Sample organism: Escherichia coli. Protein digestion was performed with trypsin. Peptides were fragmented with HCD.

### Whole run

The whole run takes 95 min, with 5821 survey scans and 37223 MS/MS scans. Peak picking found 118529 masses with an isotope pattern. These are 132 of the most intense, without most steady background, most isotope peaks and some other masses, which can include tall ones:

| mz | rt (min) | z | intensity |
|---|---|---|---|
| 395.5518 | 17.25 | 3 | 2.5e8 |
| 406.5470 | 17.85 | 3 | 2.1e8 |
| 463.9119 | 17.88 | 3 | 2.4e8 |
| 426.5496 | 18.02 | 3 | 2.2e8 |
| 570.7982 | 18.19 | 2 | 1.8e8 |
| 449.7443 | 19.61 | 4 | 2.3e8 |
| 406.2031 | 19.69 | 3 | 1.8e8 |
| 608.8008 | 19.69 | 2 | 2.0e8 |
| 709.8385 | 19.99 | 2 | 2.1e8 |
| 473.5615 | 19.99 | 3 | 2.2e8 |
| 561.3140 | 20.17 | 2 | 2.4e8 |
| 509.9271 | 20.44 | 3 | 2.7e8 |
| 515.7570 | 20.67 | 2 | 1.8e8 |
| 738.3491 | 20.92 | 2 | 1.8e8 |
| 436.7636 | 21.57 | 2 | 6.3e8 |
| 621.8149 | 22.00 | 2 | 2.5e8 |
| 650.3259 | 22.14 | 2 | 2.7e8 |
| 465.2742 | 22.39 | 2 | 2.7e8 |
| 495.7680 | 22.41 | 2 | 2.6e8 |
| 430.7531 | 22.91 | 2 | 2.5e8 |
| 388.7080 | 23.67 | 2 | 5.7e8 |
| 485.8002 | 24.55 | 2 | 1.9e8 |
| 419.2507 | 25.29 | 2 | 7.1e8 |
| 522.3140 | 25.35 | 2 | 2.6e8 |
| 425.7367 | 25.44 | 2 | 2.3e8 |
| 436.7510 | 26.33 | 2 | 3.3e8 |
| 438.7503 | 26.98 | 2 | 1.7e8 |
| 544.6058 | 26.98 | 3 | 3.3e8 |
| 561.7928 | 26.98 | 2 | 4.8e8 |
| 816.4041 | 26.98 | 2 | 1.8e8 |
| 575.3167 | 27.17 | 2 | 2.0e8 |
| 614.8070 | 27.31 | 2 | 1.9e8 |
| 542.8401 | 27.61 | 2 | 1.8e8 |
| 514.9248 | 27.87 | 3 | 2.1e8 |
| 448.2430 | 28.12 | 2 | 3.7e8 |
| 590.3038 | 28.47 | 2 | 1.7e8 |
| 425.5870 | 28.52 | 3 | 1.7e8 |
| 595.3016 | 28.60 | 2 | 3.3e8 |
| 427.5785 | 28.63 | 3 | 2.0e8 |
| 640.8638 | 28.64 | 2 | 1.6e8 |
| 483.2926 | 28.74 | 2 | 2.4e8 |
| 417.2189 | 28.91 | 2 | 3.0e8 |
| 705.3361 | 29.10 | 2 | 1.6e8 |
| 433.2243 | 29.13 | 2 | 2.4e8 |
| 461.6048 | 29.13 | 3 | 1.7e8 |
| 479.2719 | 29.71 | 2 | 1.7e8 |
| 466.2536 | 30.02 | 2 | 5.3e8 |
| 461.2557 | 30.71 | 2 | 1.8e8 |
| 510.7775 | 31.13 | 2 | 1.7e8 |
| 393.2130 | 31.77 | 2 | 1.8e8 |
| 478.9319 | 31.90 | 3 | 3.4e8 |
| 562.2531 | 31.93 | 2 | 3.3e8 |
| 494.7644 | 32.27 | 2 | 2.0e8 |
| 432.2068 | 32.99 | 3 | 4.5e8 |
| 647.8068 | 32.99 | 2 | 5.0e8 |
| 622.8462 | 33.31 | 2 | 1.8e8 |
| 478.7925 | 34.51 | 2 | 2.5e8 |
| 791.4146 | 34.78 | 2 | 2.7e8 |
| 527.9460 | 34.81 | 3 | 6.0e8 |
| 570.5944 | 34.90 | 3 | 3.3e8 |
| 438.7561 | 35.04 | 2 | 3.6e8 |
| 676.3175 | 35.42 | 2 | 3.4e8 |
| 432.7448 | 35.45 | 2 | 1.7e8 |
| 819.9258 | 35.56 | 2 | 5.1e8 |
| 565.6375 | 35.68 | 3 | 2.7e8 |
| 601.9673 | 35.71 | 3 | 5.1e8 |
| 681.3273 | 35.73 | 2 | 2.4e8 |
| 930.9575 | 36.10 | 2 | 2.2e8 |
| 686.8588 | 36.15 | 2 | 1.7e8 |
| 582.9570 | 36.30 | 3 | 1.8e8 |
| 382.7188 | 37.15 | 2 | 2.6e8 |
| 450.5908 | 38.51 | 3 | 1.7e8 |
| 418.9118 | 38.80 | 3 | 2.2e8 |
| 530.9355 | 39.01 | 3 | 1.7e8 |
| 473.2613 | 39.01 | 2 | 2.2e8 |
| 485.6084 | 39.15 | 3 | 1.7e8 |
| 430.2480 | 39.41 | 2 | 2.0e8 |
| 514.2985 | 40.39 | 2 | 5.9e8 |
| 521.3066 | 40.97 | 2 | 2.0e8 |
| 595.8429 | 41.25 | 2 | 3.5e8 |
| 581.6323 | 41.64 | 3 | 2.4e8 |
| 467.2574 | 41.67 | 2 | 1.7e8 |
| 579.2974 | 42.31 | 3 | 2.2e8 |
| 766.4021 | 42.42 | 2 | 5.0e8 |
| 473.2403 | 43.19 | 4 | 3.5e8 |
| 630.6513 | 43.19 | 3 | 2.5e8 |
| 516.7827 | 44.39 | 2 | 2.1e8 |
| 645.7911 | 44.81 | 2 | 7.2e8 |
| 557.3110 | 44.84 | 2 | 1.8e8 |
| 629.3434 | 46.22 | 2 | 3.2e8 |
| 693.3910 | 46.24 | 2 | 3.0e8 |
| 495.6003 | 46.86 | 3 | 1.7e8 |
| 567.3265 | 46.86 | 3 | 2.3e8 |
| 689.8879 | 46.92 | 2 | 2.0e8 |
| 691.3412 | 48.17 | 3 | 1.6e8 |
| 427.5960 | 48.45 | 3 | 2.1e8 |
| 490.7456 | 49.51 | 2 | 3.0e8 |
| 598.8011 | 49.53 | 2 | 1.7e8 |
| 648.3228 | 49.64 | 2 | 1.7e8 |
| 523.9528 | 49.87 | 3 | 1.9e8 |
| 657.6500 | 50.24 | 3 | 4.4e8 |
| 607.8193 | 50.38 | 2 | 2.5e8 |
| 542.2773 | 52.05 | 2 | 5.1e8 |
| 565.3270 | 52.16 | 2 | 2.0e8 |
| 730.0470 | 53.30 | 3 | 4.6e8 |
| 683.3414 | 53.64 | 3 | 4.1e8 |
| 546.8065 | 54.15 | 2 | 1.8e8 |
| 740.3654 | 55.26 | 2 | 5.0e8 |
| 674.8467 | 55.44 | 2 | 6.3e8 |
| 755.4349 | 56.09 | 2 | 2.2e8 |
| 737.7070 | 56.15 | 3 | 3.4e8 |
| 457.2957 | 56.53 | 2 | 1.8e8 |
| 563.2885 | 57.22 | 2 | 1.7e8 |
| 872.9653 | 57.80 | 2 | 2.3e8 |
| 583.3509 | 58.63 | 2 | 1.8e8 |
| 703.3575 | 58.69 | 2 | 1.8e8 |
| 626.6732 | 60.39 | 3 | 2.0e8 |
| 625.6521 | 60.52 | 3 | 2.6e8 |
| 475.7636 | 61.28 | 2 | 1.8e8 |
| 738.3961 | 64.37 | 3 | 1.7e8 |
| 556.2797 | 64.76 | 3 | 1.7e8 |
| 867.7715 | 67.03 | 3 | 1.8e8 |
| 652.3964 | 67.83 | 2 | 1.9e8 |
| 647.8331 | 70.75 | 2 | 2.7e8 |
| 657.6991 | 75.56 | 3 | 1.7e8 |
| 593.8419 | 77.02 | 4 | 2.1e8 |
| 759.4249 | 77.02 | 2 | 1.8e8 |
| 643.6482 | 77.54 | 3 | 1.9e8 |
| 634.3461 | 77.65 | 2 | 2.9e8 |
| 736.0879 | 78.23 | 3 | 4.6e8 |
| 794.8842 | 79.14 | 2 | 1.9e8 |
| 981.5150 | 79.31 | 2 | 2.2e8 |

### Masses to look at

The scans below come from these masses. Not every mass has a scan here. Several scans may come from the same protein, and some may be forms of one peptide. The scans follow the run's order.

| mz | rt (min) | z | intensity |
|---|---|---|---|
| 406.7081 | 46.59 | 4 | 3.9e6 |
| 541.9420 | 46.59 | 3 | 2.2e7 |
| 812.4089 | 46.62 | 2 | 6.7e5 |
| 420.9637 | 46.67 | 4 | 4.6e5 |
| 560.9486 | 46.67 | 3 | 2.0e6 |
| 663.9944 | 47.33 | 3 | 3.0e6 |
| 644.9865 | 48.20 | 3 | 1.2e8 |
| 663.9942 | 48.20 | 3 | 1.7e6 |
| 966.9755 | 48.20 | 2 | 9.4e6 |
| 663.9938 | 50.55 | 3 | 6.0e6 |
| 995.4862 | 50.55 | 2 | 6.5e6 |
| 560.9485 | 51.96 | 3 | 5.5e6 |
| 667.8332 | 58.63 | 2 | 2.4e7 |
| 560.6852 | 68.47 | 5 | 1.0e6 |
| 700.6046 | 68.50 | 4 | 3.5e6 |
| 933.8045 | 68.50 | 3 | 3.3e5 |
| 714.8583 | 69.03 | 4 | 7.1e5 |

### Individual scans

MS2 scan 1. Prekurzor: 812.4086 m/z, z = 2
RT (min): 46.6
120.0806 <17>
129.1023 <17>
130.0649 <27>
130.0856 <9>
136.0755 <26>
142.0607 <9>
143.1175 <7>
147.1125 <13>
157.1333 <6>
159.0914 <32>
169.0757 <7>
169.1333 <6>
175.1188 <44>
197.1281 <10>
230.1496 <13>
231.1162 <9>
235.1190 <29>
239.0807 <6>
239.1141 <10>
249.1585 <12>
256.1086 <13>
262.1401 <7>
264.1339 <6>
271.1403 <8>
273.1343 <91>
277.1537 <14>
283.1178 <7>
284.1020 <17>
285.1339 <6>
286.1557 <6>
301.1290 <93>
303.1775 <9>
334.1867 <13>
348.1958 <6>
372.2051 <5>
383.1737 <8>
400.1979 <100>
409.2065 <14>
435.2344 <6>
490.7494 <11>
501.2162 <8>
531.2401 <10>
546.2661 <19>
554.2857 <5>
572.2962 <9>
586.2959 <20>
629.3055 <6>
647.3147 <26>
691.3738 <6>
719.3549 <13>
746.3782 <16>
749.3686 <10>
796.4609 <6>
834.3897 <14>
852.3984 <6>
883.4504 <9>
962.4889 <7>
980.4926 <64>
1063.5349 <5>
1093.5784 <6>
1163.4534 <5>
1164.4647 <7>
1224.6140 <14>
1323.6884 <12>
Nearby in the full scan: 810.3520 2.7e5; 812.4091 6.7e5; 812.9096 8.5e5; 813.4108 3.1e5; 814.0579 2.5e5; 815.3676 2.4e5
Match: NWVMIPHVTHFDK (prob. 0.99)
Ions assigned: [(120.0806, "imm F"), (129.1023, "y1-H2O"), (130.0856, "y1-NH3"), (147.1125, "y1"), (159.0914, "imm W"), (231.1162, "int(VM)"), (235.1190, "int(PH)"), (239.1141, "int(TH)"), (262.1401, "y2"), (273.1343, "a2"), (283.1178, "b2-H2O"), (284.1020, "b2-NH3"), (285.1339, "int(HF)"), (286.1557, "int(WV)"), (301.1290, "b2"), (334.1867, "int(PHV)"), (372.2051, "a3"), (383.1737, "b3-NH3"), (400.1979, "b3"), (409.2065, "y3"), (435.2344, "int(PHVT)"), (490.7494, "y8++"), (531.2401, "b4"), (546.2661, "y4"), (572.2962, "int(PHVTH)"), (629.3055, "y5-H2O"), (647.3147, "y5"), (746.3782, "y6"), (883.4504, "y7"), (962.4889, "y8-H2O"), (980.4926, "y8"), (1093.5784, "y9"), (1224.6140, "y10"), (1323.6884, "y11")]

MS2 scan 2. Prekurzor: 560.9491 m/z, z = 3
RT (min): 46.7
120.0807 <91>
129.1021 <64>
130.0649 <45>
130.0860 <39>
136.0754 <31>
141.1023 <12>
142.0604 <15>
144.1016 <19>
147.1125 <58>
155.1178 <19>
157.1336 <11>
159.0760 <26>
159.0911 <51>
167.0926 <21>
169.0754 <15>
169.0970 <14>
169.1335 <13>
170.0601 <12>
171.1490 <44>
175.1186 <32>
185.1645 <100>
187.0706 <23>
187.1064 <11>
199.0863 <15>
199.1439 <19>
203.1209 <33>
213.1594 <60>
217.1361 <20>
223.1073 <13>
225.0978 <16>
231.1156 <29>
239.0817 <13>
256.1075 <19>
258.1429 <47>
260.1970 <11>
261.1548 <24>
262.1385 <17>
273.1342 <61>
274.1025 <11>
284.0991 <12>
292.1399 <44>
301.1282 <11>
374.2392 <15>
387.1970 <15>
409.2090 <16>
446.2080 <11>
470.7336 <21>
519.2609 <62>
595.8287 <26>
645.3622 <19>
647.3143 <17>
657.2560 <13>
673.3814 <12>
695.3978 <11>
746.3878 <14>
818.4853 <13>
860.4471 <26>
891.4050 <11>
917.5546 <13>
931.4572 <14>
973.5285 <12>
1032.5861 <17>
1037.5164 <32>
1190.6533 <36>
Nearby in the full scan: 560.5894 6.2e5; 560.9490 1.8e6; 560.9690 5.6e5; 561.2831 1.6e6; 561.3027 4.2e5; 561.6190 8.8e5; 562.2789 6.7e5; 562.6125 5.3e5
Compared with scan 1, the neutral mass is about 57.02 Da heavier. Recurring here: scan 1's b2, y1, y2, y3, y5 and y6. Shifted by that mass, divided by the ion's charge: scan 1's y8 to 1037.5164, y8++ to 519.2609.
Match: NWVMIPH(+57.02)VTHFDK (prob. 0.90)
Ions assigned: [(120.0807, "imm F"), (129.1021, "y1-H2O"), (130.0860, "y1-NH3"), (147.1125, "y1"), (159.0911, "imm W"), (262.1385, "y2"), (273.1342, "a2"), (284.0991, "b2-NH3"), (301.1282, "b2"), (409.2090, "y3"), (470.7336, "y7++"), (519.2609, "y8++"), (647.3143, "y5"), (746.3878, "y6"), (1037.5164, "y8")]

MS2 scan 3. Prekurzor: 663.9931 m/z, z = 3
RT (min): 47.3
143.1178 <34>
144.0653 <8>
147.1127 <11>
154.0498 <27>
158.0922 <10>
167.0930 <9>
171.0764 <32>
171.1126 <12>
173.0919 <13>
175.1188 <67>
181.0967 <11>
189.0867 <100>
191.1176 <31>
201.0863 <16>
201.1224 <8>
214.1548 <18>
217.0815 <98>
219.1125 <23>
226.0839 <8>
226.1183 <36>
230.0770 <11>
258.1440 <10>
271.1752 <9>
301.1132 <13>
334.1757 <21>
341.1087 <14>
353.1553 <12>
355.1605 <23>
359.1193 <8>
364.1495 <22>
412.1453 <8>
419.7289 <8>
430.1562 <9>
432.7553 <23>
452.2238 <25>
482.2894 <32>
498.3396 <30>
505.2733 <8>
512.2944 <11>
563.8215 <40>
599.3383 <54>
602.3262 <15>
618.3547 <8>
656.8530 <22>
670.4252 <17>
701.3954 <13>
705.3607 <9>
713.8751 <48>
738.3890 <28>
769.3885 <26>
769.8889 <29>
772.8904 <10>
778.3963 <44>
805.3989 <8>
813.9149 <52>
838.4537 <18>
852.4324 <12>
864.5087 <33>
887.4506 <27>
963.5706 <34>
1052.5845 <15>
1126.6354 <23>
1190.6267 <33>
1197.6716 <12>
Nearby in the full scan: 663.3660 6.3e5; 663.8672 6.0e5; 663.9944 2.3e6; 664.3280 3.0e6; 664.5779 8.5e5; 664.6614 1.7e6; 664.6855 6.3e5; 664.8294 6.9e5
Match: SEFAENDAYVH(+57.02)ATPLIR (prob. 0.90)
Ions assigned: [(158.0922, "y1-NH3"), (173.0919, "int(AT)"), (175.1188, "y1"), (189.0867, "a2"), (191.1176, "int(FA-CO)"), (201.0863, "int(AE)"), (217.0815, "b2"), (219.1125, "int(FA)"), (230.0770, "int(ND)"), (271.1752, "y2-NH3"), (301.1132, "int(NDA)"), (334.1757, "int(AYV)"), (341.1087, "int(END-H2O)"), (359.1193, "int(END)"), (364.1495, "b3"), (430.1562, "int(AEND)"), (432.7553, "y7++"), (482.2894, "y8++"), (498.3396, "y4"), (563.8215, "y9++"), (599.3383, "y10++"), (656.8530, "y11++"), (670.4252, "y6"), (705.3607, "y12-NH3++"), (713.8751, "y12++"), (769.3885, "y13-H2O++"), (769.8889, "y13-NH3++"), (778.3963, "y13++"), (805.3989, "y14-NH3++"), (813.9149, "y14++"), (864.5087, "y7"), (887.4506, "y15++"), (963.5706, "y8"), (1126.6354, "y9"), (1197.6716, "y10")]

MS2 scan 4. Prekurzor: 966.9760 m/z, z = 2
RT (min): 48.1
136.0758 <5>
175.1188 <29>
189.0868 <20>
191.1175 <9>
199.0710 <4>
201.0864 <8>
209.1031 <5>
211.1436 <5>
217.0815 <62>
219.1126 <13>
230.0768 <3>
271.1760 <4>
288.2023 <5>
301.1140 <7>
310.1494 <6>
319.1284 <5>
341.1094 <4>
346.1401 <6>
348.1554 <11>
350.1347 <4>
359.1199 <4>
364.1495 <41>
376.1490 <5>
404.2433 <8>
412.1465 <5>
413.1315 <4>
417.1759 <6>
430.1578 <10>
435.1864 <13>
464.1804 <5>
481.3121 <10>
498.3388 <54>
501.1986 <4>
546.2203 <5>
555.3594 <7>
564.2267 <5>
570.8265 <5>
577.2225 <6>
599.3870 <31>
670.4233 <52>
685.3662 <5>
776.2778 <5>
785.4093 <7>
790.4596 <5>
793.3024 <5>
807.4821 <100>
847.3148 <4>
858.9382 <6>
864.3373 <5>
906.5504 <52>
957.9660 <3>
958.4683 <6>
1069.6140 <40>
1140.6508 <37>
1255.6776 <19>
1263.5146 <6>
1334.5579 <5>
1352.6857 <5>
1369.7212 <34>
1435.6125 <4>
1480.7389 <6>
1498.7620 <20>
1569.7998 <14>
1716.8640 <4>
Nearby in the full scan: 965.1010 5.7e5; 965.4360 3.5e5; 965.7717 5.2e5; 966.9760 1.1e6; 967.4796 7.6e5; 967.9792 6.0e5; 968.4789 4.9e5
Relative to scan 3, the neutral mass is about 57.02 Da lighter. Shared peaks include scan 3's b2, b3, y1, y4 and y6. Moved by the same mass, divided by the ion's charge: that scan's y7 to 807.4821, y8 to 906.5504, y9 to 1069.6140, y10 to 1140.6508, y10++ to 570.8265.
Match: SEFAENDAYVHATPLIR (prob. 0.99)
Ions assigned: [(136.0758, "imm Y"), (175.1188, "y1"), (189.0868, "a2"), (191.1175, "int(FA-CO)"), (199.0710, "b2-H2O"), (201.0864, "int(AE)"), (209.1031, "int(HA)"), (211.1436, "int(PL)"), (217.0815, "b2"), (219.1126, "int(FA)"), (230.0768, "int(ND)"), (271.1760, "y2-NH3"), (288.2023, "y2"), (301.1140, "int(NDA)"), (310.1494, "int(HAT)"), (341.1094, "int(END-H2O)"), (346.1401, "b3-H2O"), (348.1554, "int(EFA)"), (350.1347, "int(DAY)"), (359.1199, "int(END)"), (364.1495, "b3"), (417.1759, "b4-H2O"), (430.1578, "int(AEND)"), (435.1864, "b4"), (464.1804, "int(NDAY)"), (481.3121, "y4-NH3"), (498.3388, "y4"), (546.2203, "b5-H2O"), (564.2267, "b5"), (570.8265, "y10++"), (599.3870, "y5"), (670.4233, "y6"), (685.3662, "y12++"), (776.2778, "b7-NH3"), (785.4093, "y14++"), (790.4596, "y7-NH3"), (793.3024, "b7"), (807.4821, "y7"), (847.3148, "b8-NH3"), (858.9382, "y15++"), (864.3373, "b8"), (906.5504, "y8"), (957.9660, "p-H2O++"), (958.4683, "p-NH3++"), (1069.6140, "y9"), (1140.6508, "y10"), (1255.6776, "y11"), (1263.5146, "b11"), (1334.5579, "b12"), (1352.6857, "y12-NH3"), (1369.7212, "y12"), (1435.6125, "b13"), (1480.7389, "y13-H2O"), (1498.7620, "y13"), (1569.7998, "y14"), (1716.8640, "y15")]

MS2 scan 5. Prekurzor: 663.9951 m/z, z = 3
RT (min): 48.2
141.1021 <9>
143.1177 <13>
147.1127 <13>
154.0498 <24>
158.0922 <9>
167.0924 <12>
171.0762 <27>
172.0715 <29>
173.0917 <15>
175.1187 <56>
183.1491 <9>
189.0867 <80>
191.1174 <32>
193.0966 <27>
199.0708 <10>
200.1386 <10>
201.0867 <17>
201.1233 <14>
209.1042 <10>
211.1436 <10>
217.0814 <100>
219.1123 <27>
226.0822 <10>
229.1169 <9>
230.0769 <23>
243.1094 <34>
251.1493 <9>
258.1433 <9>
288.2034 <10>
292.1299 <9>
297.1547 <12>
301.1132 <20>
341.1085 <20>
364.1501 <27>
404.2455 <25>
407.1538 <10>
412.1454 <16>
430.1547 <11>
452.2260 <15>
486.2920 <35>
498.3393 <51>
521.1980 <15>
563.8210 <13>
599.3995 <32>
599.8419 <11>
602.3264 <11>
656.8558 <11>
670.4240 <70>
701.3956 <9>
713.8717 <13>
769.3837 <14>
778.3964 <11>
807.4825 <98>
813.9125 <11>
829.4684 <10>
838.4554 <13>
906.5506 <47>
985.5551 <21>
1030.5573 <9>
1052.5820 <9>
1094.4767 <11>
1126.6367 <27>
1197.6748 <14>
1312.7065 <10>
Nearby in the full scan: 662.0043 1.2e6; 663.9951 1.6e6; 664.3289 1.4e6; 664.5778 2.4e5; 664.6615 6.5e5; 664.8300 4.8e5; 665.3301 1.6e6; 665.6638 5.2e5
Match: unassigned

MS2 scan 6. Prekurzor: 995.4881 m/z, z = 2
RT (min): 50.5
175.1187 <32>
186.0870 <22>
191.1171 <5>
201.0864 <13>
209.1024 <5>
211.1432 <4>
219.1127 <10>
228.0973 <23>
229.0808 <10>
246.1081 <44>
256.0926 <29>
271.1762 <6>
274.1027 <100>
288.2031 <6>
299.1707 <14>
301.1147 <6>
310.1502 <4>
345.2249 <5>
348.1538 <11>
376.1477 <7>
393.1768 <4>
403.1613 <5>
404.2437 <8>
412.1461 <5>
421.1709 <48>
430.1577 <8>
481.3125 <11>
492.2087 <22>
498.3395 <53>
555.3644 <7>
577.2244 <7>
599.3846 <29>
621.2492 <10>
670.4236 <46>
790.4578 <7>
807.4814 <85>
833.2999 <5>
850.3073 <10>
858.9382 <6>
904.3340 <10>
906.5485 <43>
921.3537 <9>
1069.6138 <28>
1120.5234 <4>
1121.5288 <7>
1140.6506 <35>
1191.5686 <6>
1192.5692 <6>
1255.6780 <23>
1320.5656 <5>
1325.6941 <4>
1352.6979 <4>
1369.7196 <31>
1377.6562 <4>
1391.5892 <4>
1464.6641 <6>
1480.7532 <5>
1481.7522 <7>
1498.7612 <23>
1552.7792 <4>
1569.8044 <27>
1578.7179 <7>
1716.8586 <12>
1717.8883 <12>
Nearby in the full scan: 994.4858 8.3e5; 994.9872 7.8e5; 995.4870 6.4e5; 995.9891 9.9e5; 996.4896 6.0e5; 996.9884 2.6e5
The same neutral mass as scan 3, at another charge, but 3 min later. A modification may sit on another residue here, which would move the fragments between the two sites. Shared peaks include scan 3's y1, y4 and y6.
Match: (+57.02)-SEFAENDAYVHATPLIR (prob. 0.70)
Ions assigned: [(175.1187, "y1"), (191.1171, "int(FA-CO)"), (201.0864, "int(AE)"), (209.1024, "int(HA)"), (211.1432, "int(PL)"), (219.1127, "int(FA)"), (246.1081, "a2"), (256.0926, "b2-H2O"), (271.1762, "y2-NH3"), (274.1027, "b2"), (288.2031, "y2"), (301.1147, "int(NDA)"), (310.1502, "int(HAT)"), (348.1538, "int(EFA)"), (393.1768, "a3"), (403.1613, "b3-H2O"), (421.1709, "b3"), (430.1577, "int(AEND)"), (481.3125, "y4-NH3"), (492.2087, "b4"), (498.3395, "y4"), (599.3846, "y5"), (621.2492, "b5"), (670.4236, "y6"), (790.4578, "y7-NH3"), (807.4814, "y7"), (833.2999, "b7-NH3"), (858.9382, "y15++"), (904.3340, "b8-NH3"), (906.5485, "y8"), (921.3537, "b8"), (1069.6138, "y9"), (1140.6506, "y10"), (1255.6780, "y11"), (1352.6979, "y12-NH3"), (1369.7196, "y12"), (1391.5892, "b12"), (1480.7532, "y13-H2O"), (1481.7522, "y13-H2O 13C"), (1498.7612, "y13"), (1552.7792, "y14-NH3"), (1569.8044, "y14"), (1716.8586, "y15")]

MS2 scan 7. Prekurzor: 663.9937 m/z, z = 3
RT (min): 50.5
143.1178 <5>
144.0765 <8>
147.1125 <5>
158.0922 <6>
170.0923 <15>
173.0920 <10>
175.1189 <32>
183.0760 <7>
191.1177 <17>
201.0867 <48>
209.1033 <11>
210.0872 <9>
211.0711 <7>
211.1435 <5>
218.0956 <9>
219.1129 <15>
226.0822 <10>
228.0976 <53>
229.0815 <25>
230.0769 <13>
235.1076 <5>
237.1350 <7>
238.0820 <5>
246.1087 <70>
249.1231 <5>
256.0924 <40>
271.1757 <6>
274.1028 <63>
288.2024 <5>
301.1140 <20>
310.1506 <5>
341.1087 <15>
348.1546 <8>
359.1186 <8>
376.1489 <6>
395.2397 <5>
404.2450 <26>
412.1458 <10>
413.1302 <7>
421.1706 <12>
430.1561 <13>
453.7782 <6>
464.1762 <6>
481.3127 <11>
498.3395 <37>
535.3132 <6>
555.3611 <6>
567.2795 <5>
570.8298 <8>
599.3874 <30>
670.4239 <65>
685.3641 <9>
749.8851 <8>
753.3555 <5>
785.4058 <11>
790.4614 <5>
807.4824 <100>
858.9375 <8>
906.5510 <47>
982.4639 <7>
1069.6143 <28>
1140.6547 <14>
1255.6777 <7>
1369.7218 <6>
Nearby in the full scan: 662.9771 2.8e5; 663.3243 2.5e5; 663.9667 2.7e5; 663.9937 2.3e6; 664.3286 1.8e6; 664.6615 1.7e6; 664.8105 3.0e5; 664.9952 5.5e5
Same precursor as scan 3, but 3 min later. A modification may sit on another residue here, which would move the fragments between the two sites. The peaks in common include scan 3's y1, y4 and y6.
Match: (+57.02)-SEFAENDAYVHATPLIR (prob. 0.75)
Ions assigned: [(158.0922, "y1-NH3"), (173.0920, "int(AT)"), (175.1189, "y1"), (183.0760, "int(AE-H2O)"), (191.1177, "int(FA-CO)"), (201.0867, "int(AE)"), (209.1033, "int(HA)"), (211.1435, "int(PL)"), (219.1129, "int(FA)"), (230.0769, "int(ND)"), (235.1076, "int(AY)"), (237.1350, "int(VH)"), (246.1087, "a2"), (256.0924, "b2-H2O"), (271.1757, "y2-NH3"), (274.1028, "b2"), (288.2024, "y2"), (301.1140, "int(NDA)"), (310.1506, "int(HAT)"), (341.1087, "int(END-H2O)"), (348.1546, "int(EFA)"), (359.1186, "int(END)"), (395.2397, "y7-H2O++"), (404.2450, "y7++"), (421.1706, "b3"), (430.1561, "int(AEND)"), (453.7782, "y8++"), (464.1762, "int(NDAY)"), (481.3127, "y4-NH3"), (498.3395, "y4"), (535.3132, "y9++"), (570.8298, "y10++"), (599.3874, "y5"), (670.4239, "y6"), (685.3641, "y12++"), (749.8851, "y13++"), (785.4058, "y14++"), (790.4614, "y7-NH3"), (807.4824, "y7"), (858.9375, "y15++"), (906.5510, "y8"), (1069.6143, "y9"), (1140.6547, "y10"), (1255.6777, "y11"), (1369.7218, "y12")]

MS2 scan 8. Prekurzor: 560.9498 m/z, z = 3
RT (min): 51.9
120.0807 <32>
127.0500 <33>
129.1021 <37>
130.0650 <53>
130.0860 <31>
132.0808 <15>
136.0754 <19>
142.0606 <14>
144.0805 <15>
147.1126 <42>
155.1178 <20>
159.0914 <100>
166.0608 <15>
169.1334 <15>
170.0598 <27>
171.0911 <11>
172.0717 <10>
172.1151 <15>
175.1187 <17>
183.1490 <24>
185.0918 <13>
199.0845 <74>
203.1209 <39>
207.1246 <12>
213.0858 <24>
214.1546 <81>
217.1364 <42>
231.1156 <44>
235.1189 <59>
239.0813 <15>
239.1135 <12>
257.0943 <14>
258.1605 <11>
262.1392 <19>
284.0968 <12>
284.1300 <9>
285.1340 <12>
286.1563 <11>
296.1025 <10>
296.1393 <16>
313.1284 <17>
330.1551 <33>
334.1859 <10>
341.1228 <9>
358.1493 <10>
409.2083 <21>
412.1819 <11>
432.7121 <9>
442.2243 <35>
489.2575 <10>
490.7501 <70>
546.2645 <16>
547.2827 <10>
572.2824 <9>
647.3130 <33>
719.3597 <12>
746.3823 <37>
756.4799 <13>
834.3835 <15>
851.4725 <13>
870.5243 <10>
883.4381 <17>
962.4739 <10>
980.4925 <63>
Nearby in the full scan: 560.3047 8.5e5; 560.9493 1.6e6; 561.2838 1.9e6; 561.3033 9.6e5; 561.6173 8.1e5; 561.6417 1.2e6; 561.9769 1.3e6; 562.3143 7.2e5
The same precursor as scan 2, but 5 min later. A modification may sit on another residue here, which would move the fragments between the two sites. Recurring here: scan 2's y1, y2, y3, y5 and y6.
Match: (+57.02)-NWVMIPHVTHFDK (prob. 0.85)
Ions assigned: [(120.0807, "imm F"), (129.1021, "y1-H2O"), (130.0860, "y1-NH3"), (147.1126, "y1"), (159.0914, "imm W"), (172.0717, "b1"), (262.1392, "y2"), (330.1551, "a2"), (334.1859, "int(PHV)"), (341.1228, "b2-NH3"), (358.1493, "b2"), (409.2083, "y3"), (442.2243, "y7++"), (490.7501, "y8++"), (546.2645, "y4"), (647.3130, "y5"), (719.3597, "int(PHVTHF)"), (746.3823, "y6"), (883.4381, "y7"), (962.4739, "y8-H2O"), (980.4925, "y8")]

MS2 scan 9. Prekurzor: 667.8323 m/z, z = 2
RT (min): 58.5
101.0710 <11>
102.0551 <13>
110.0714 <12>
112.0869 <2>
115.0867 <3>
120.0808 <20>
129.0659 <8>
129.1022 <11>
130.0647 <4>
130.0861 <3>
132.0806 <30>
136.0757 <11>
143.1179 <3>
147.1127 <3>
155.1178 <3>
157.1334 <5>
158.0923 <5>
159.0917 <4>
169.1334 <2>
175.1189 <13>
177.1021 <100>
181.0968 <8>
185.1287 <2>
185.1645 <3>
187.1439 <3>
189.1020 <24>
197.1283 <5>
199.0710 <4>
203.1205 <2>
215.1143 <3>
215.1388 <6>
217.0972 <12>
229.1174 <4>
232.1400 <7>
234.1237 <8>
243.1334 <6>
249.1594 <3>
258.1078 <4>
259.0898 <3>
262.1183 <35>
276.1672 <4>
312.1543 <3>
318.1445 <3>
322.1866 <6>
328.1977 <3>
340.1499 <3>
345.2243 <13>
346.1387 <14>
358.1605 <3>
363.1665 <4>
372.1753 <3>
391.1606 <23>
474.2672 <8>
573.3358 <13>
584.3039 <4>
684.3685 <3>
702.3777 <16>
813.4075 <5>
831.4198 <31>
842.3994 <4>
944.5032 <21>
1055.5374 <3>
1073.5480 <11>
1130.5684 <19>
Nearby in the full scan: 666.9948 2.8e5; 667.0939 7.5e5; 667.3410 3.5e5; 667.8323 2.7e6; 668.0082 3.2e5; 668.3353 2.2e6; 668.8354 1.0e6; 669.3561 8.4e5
Match: (+57.02)-FGEIEEVELGR (prob. 0.90)
Ions assigned: [(102.0551, "imm E"), (112.0869, "imm R-NH3"), (120.0808, "imm F"), (158.0923, "y1-NH3"), (175.1189, "y1"), (177.1021, "a1"), (215.1143, "y2-NH3"), (215.1388, "int(EI-CO)"), (229.1174, "int(EV)"), (232.1400, "y2"), (234.1237, "a2"), (243.1334, "int(EI)"), (262.1183, "b2"), (328.1977, "y3-NH3"), (340.1499, "int(EEV-H2O)"), (345.2243, "y3"), (358.1605, "int(EEV)"), (363.1665, "a3"), (372.1753, "int(EIE)"), (391.1606, "b3"), (474.2672, "y4"), (573.3358, "y5"), (684.3685, "y6-H2O"), (702.3777, "y6"), (813.4075, "y7-H2O"), (831.4198, "y7"), (944.5032, "y8"), (1055.5374, "y9-H2O"), (1073.5480, "y9"), (1130.5684, "y10")]

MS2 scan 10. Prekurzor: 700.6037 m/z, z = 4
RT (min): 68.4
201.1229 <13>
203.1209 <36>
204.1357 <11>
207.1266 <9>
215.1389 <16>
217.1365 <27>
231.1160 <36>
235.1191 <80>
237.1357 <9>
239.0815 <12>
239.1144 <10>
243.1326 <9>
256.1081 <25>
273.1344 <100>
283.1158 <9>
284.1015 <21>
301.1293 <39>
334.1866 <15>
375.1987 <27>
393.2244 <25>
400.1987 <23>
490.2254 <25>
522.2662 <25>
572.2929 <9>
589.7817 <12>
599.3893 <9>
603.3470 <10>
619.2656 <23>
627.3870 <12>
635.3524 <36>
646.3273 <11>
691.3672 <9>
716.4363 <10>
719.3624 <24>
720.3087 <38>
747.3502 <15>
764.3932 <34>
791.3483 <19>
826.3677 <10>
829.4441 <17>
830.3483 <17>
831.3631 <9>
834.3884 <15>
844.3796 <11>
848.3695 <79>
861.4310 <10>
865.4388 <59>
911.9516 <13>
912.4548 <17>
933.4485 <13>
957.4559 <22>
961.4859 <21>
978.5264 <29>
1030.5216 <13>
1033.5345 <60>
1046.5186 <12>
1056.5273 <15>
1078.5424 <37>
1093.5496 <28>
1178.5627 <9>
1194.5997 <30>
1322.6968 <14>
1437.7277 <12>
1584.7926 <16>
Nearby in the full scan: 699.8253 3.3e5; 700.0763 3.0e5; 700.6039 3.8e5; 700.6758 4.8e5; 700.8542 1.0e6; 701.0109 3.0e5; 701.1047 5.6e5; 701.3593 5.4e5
Against scan 1, this peptide measures about 1175.58 Da heavier. Shared peaks include scan 1's b2 and b3. Moved by the same mass: that scan's y1 to 1322.6968 (y11 here), y2 to 1437.7277 (y12 here), y3 to 1584.7926 (y13 here).
Match: NWVMIPHVTHFDKTDITELEAFR (prob. 0.99)
Ions assigned: [(201.1229, "int(VT)"), (203.1209, "int(VM-CO)"), (215.1389, "int(IT)"), (231.1160, "int(VM)"), (235.1191, "int(PH)"), (237.1357, "int(HV)"), (239.1144, "int(TH)"), (243.1326, "int(EL)"), (273.1344, "a2"), (283.1158, "b2-H2O"), (284.1015, "b2-NH3"), (301.1293, "b2"), (334.1866, "int(PHV)"), (393.2244, "y3"), (400.1987, "b3"), (522.2662, "y4"), (572.2929, "int(PHVTH)"), (635.3524, "y5"), (719.3624, "y12++"), (764.3932, "y6"), (861.4310, "y14++"), (865.4388, "y7"), (911.9516, "y15++"), (912.4548, "y15++ 13C"), (961.4859, "y16++"), (978.5264, "y8"), (1078.5424, "b9"), (1093.5496, "y9"), (1194.5997, "y10"), (1322.6968, "y11"), (1437.7277, "y12"), (1584.7926, "y13")]

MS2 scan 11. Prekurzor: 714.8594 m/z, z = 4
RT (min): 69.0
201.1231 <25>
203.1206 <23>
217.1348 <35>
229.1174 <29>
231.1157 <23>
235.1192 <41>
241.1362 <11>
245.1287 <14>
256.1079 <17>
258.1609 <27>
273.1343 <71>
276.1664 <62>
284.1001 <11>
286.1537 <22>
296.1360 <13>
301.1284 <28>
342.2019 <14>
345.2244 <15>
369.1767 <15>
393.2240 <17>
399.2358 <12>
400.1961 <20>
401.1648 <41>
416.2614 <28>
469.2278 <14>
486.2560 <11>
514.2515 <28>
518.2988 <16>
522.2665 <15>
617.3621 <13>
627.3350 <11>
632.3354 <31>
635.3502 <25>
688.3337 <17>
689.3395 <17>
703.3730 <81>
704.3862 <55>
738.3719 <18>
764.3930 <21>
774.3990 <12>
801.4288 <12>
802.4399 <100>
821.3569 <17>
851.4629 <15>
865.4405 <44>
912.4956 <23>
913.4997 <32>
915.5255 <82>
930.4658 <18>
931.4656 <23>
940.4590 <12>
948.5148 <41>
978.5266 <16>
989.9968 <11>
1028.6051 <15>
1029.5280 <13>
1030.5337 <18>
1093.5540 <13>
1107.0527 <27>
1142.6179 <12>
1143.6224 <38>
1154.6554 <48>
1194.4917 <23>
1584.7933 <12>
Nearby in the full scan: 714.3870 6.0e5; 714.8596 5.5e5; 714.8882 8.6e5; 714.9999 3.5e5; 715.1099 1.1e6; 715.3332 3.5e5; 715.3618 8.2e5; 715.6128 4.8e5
Relative to scan 10, the neutral mass is about 57.02 Da heavier. The peaks in common include scan 10's y3, y4, y5, y6, y7, y8, y9 and y13. Shifted by that mass, divided by the ion's charge: scan 10's y15++ to 940.4590, y16++ to 989.9968.
Match: NWVMIPHVTH(+57.02)FDKTDITELEAFR (prob. 0.65)
Ions assigned: [(273.1343, "a2"), (284.1001, "b2-NH3"), (301.1284, "b2"), (393.2240, "y3"), (400.1961, "b3"), (522.2665, "y4"), (635.3502, "y5"), (738.3719, "y18+++"), (764.3930, "y6"), (865.4405, "y7"), (931.4656, "y15-H2O++"), (940.4590, "y15++"), (978.5266, "y8"), (989.9968, "y16++"), (1093.5540, "y9"), (1107.0527, "y18++"), (1584.7933, "y13")]

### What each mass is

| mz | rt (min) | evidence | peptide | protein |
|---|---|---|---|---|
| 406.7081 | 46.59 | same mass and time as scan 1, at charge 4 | NWVMIPHVTHFDK | aceF |
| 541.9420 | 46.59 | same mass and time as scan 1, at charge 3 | NWVMIPHVTHFDK | aceF |
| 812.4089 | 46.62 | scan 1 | NWVMIPHVTHFDK | aceF |
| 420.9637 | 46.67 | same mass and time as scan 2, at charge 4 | NWVMIPH(+57.02)VTHFDK | aceF |
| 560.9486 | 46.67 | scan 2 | NWVMIPH(+57.02)VTHFDK | aceF |
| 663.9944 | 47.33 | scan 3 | SEFAENDAYVH(+57.02)ATPLIR | aceF |
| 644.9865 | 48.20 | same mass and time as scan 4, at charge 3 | SEFAENDAYVHATPLIR | aceF |
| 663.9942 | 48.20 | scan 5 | not assigned | - |
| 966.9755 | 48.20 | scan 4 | SEFAENDAYVHATPLIR | aceF |
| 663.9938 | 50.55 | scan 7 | (+57.02)-SEFAENDAYVHATPLIR (uncertain) | aceF, if the peptide is right |
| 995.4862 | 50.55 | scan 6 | (+57.02)-SEFAENDAYVHATPLIR (uncertain) | aceF, if the peptide is right |
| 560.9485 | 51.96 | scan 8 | (+57.02)-NWVMIPHVTHFDK | aceF |
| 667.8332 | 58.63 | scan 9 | (+57.02)-FGEIEEVELGR | aceF |
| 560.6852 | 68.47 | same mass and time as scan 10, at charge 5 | NWVMIPHVTHFDKTDITELEAFR | aceF |
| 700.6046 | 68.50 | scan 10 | NWVMIPHVTHFDKTDITELEAFR | aceF |
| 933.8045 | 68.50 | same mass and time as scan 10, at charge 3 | NWVMIPHVTHFDKTDITELEAFR | aceF |
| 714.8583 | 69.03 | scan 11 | NWVMIPHVTH(+57.02)FDKTDITELEAFR (uncertain) | aceF, if the peptide is right |

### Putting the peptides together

- Scans 1, 2, 3, 4, 8, 9 and 10: 4 peptides of Dihydrolipoyllysine-residue acetyltransferase component of pyruvate dehydrogenase complex (aceF, P06959). These scans cover residues 318-334, 397-407 and 419-441 of its 630 residues. Scans 6, 7 and 11 may belong here too.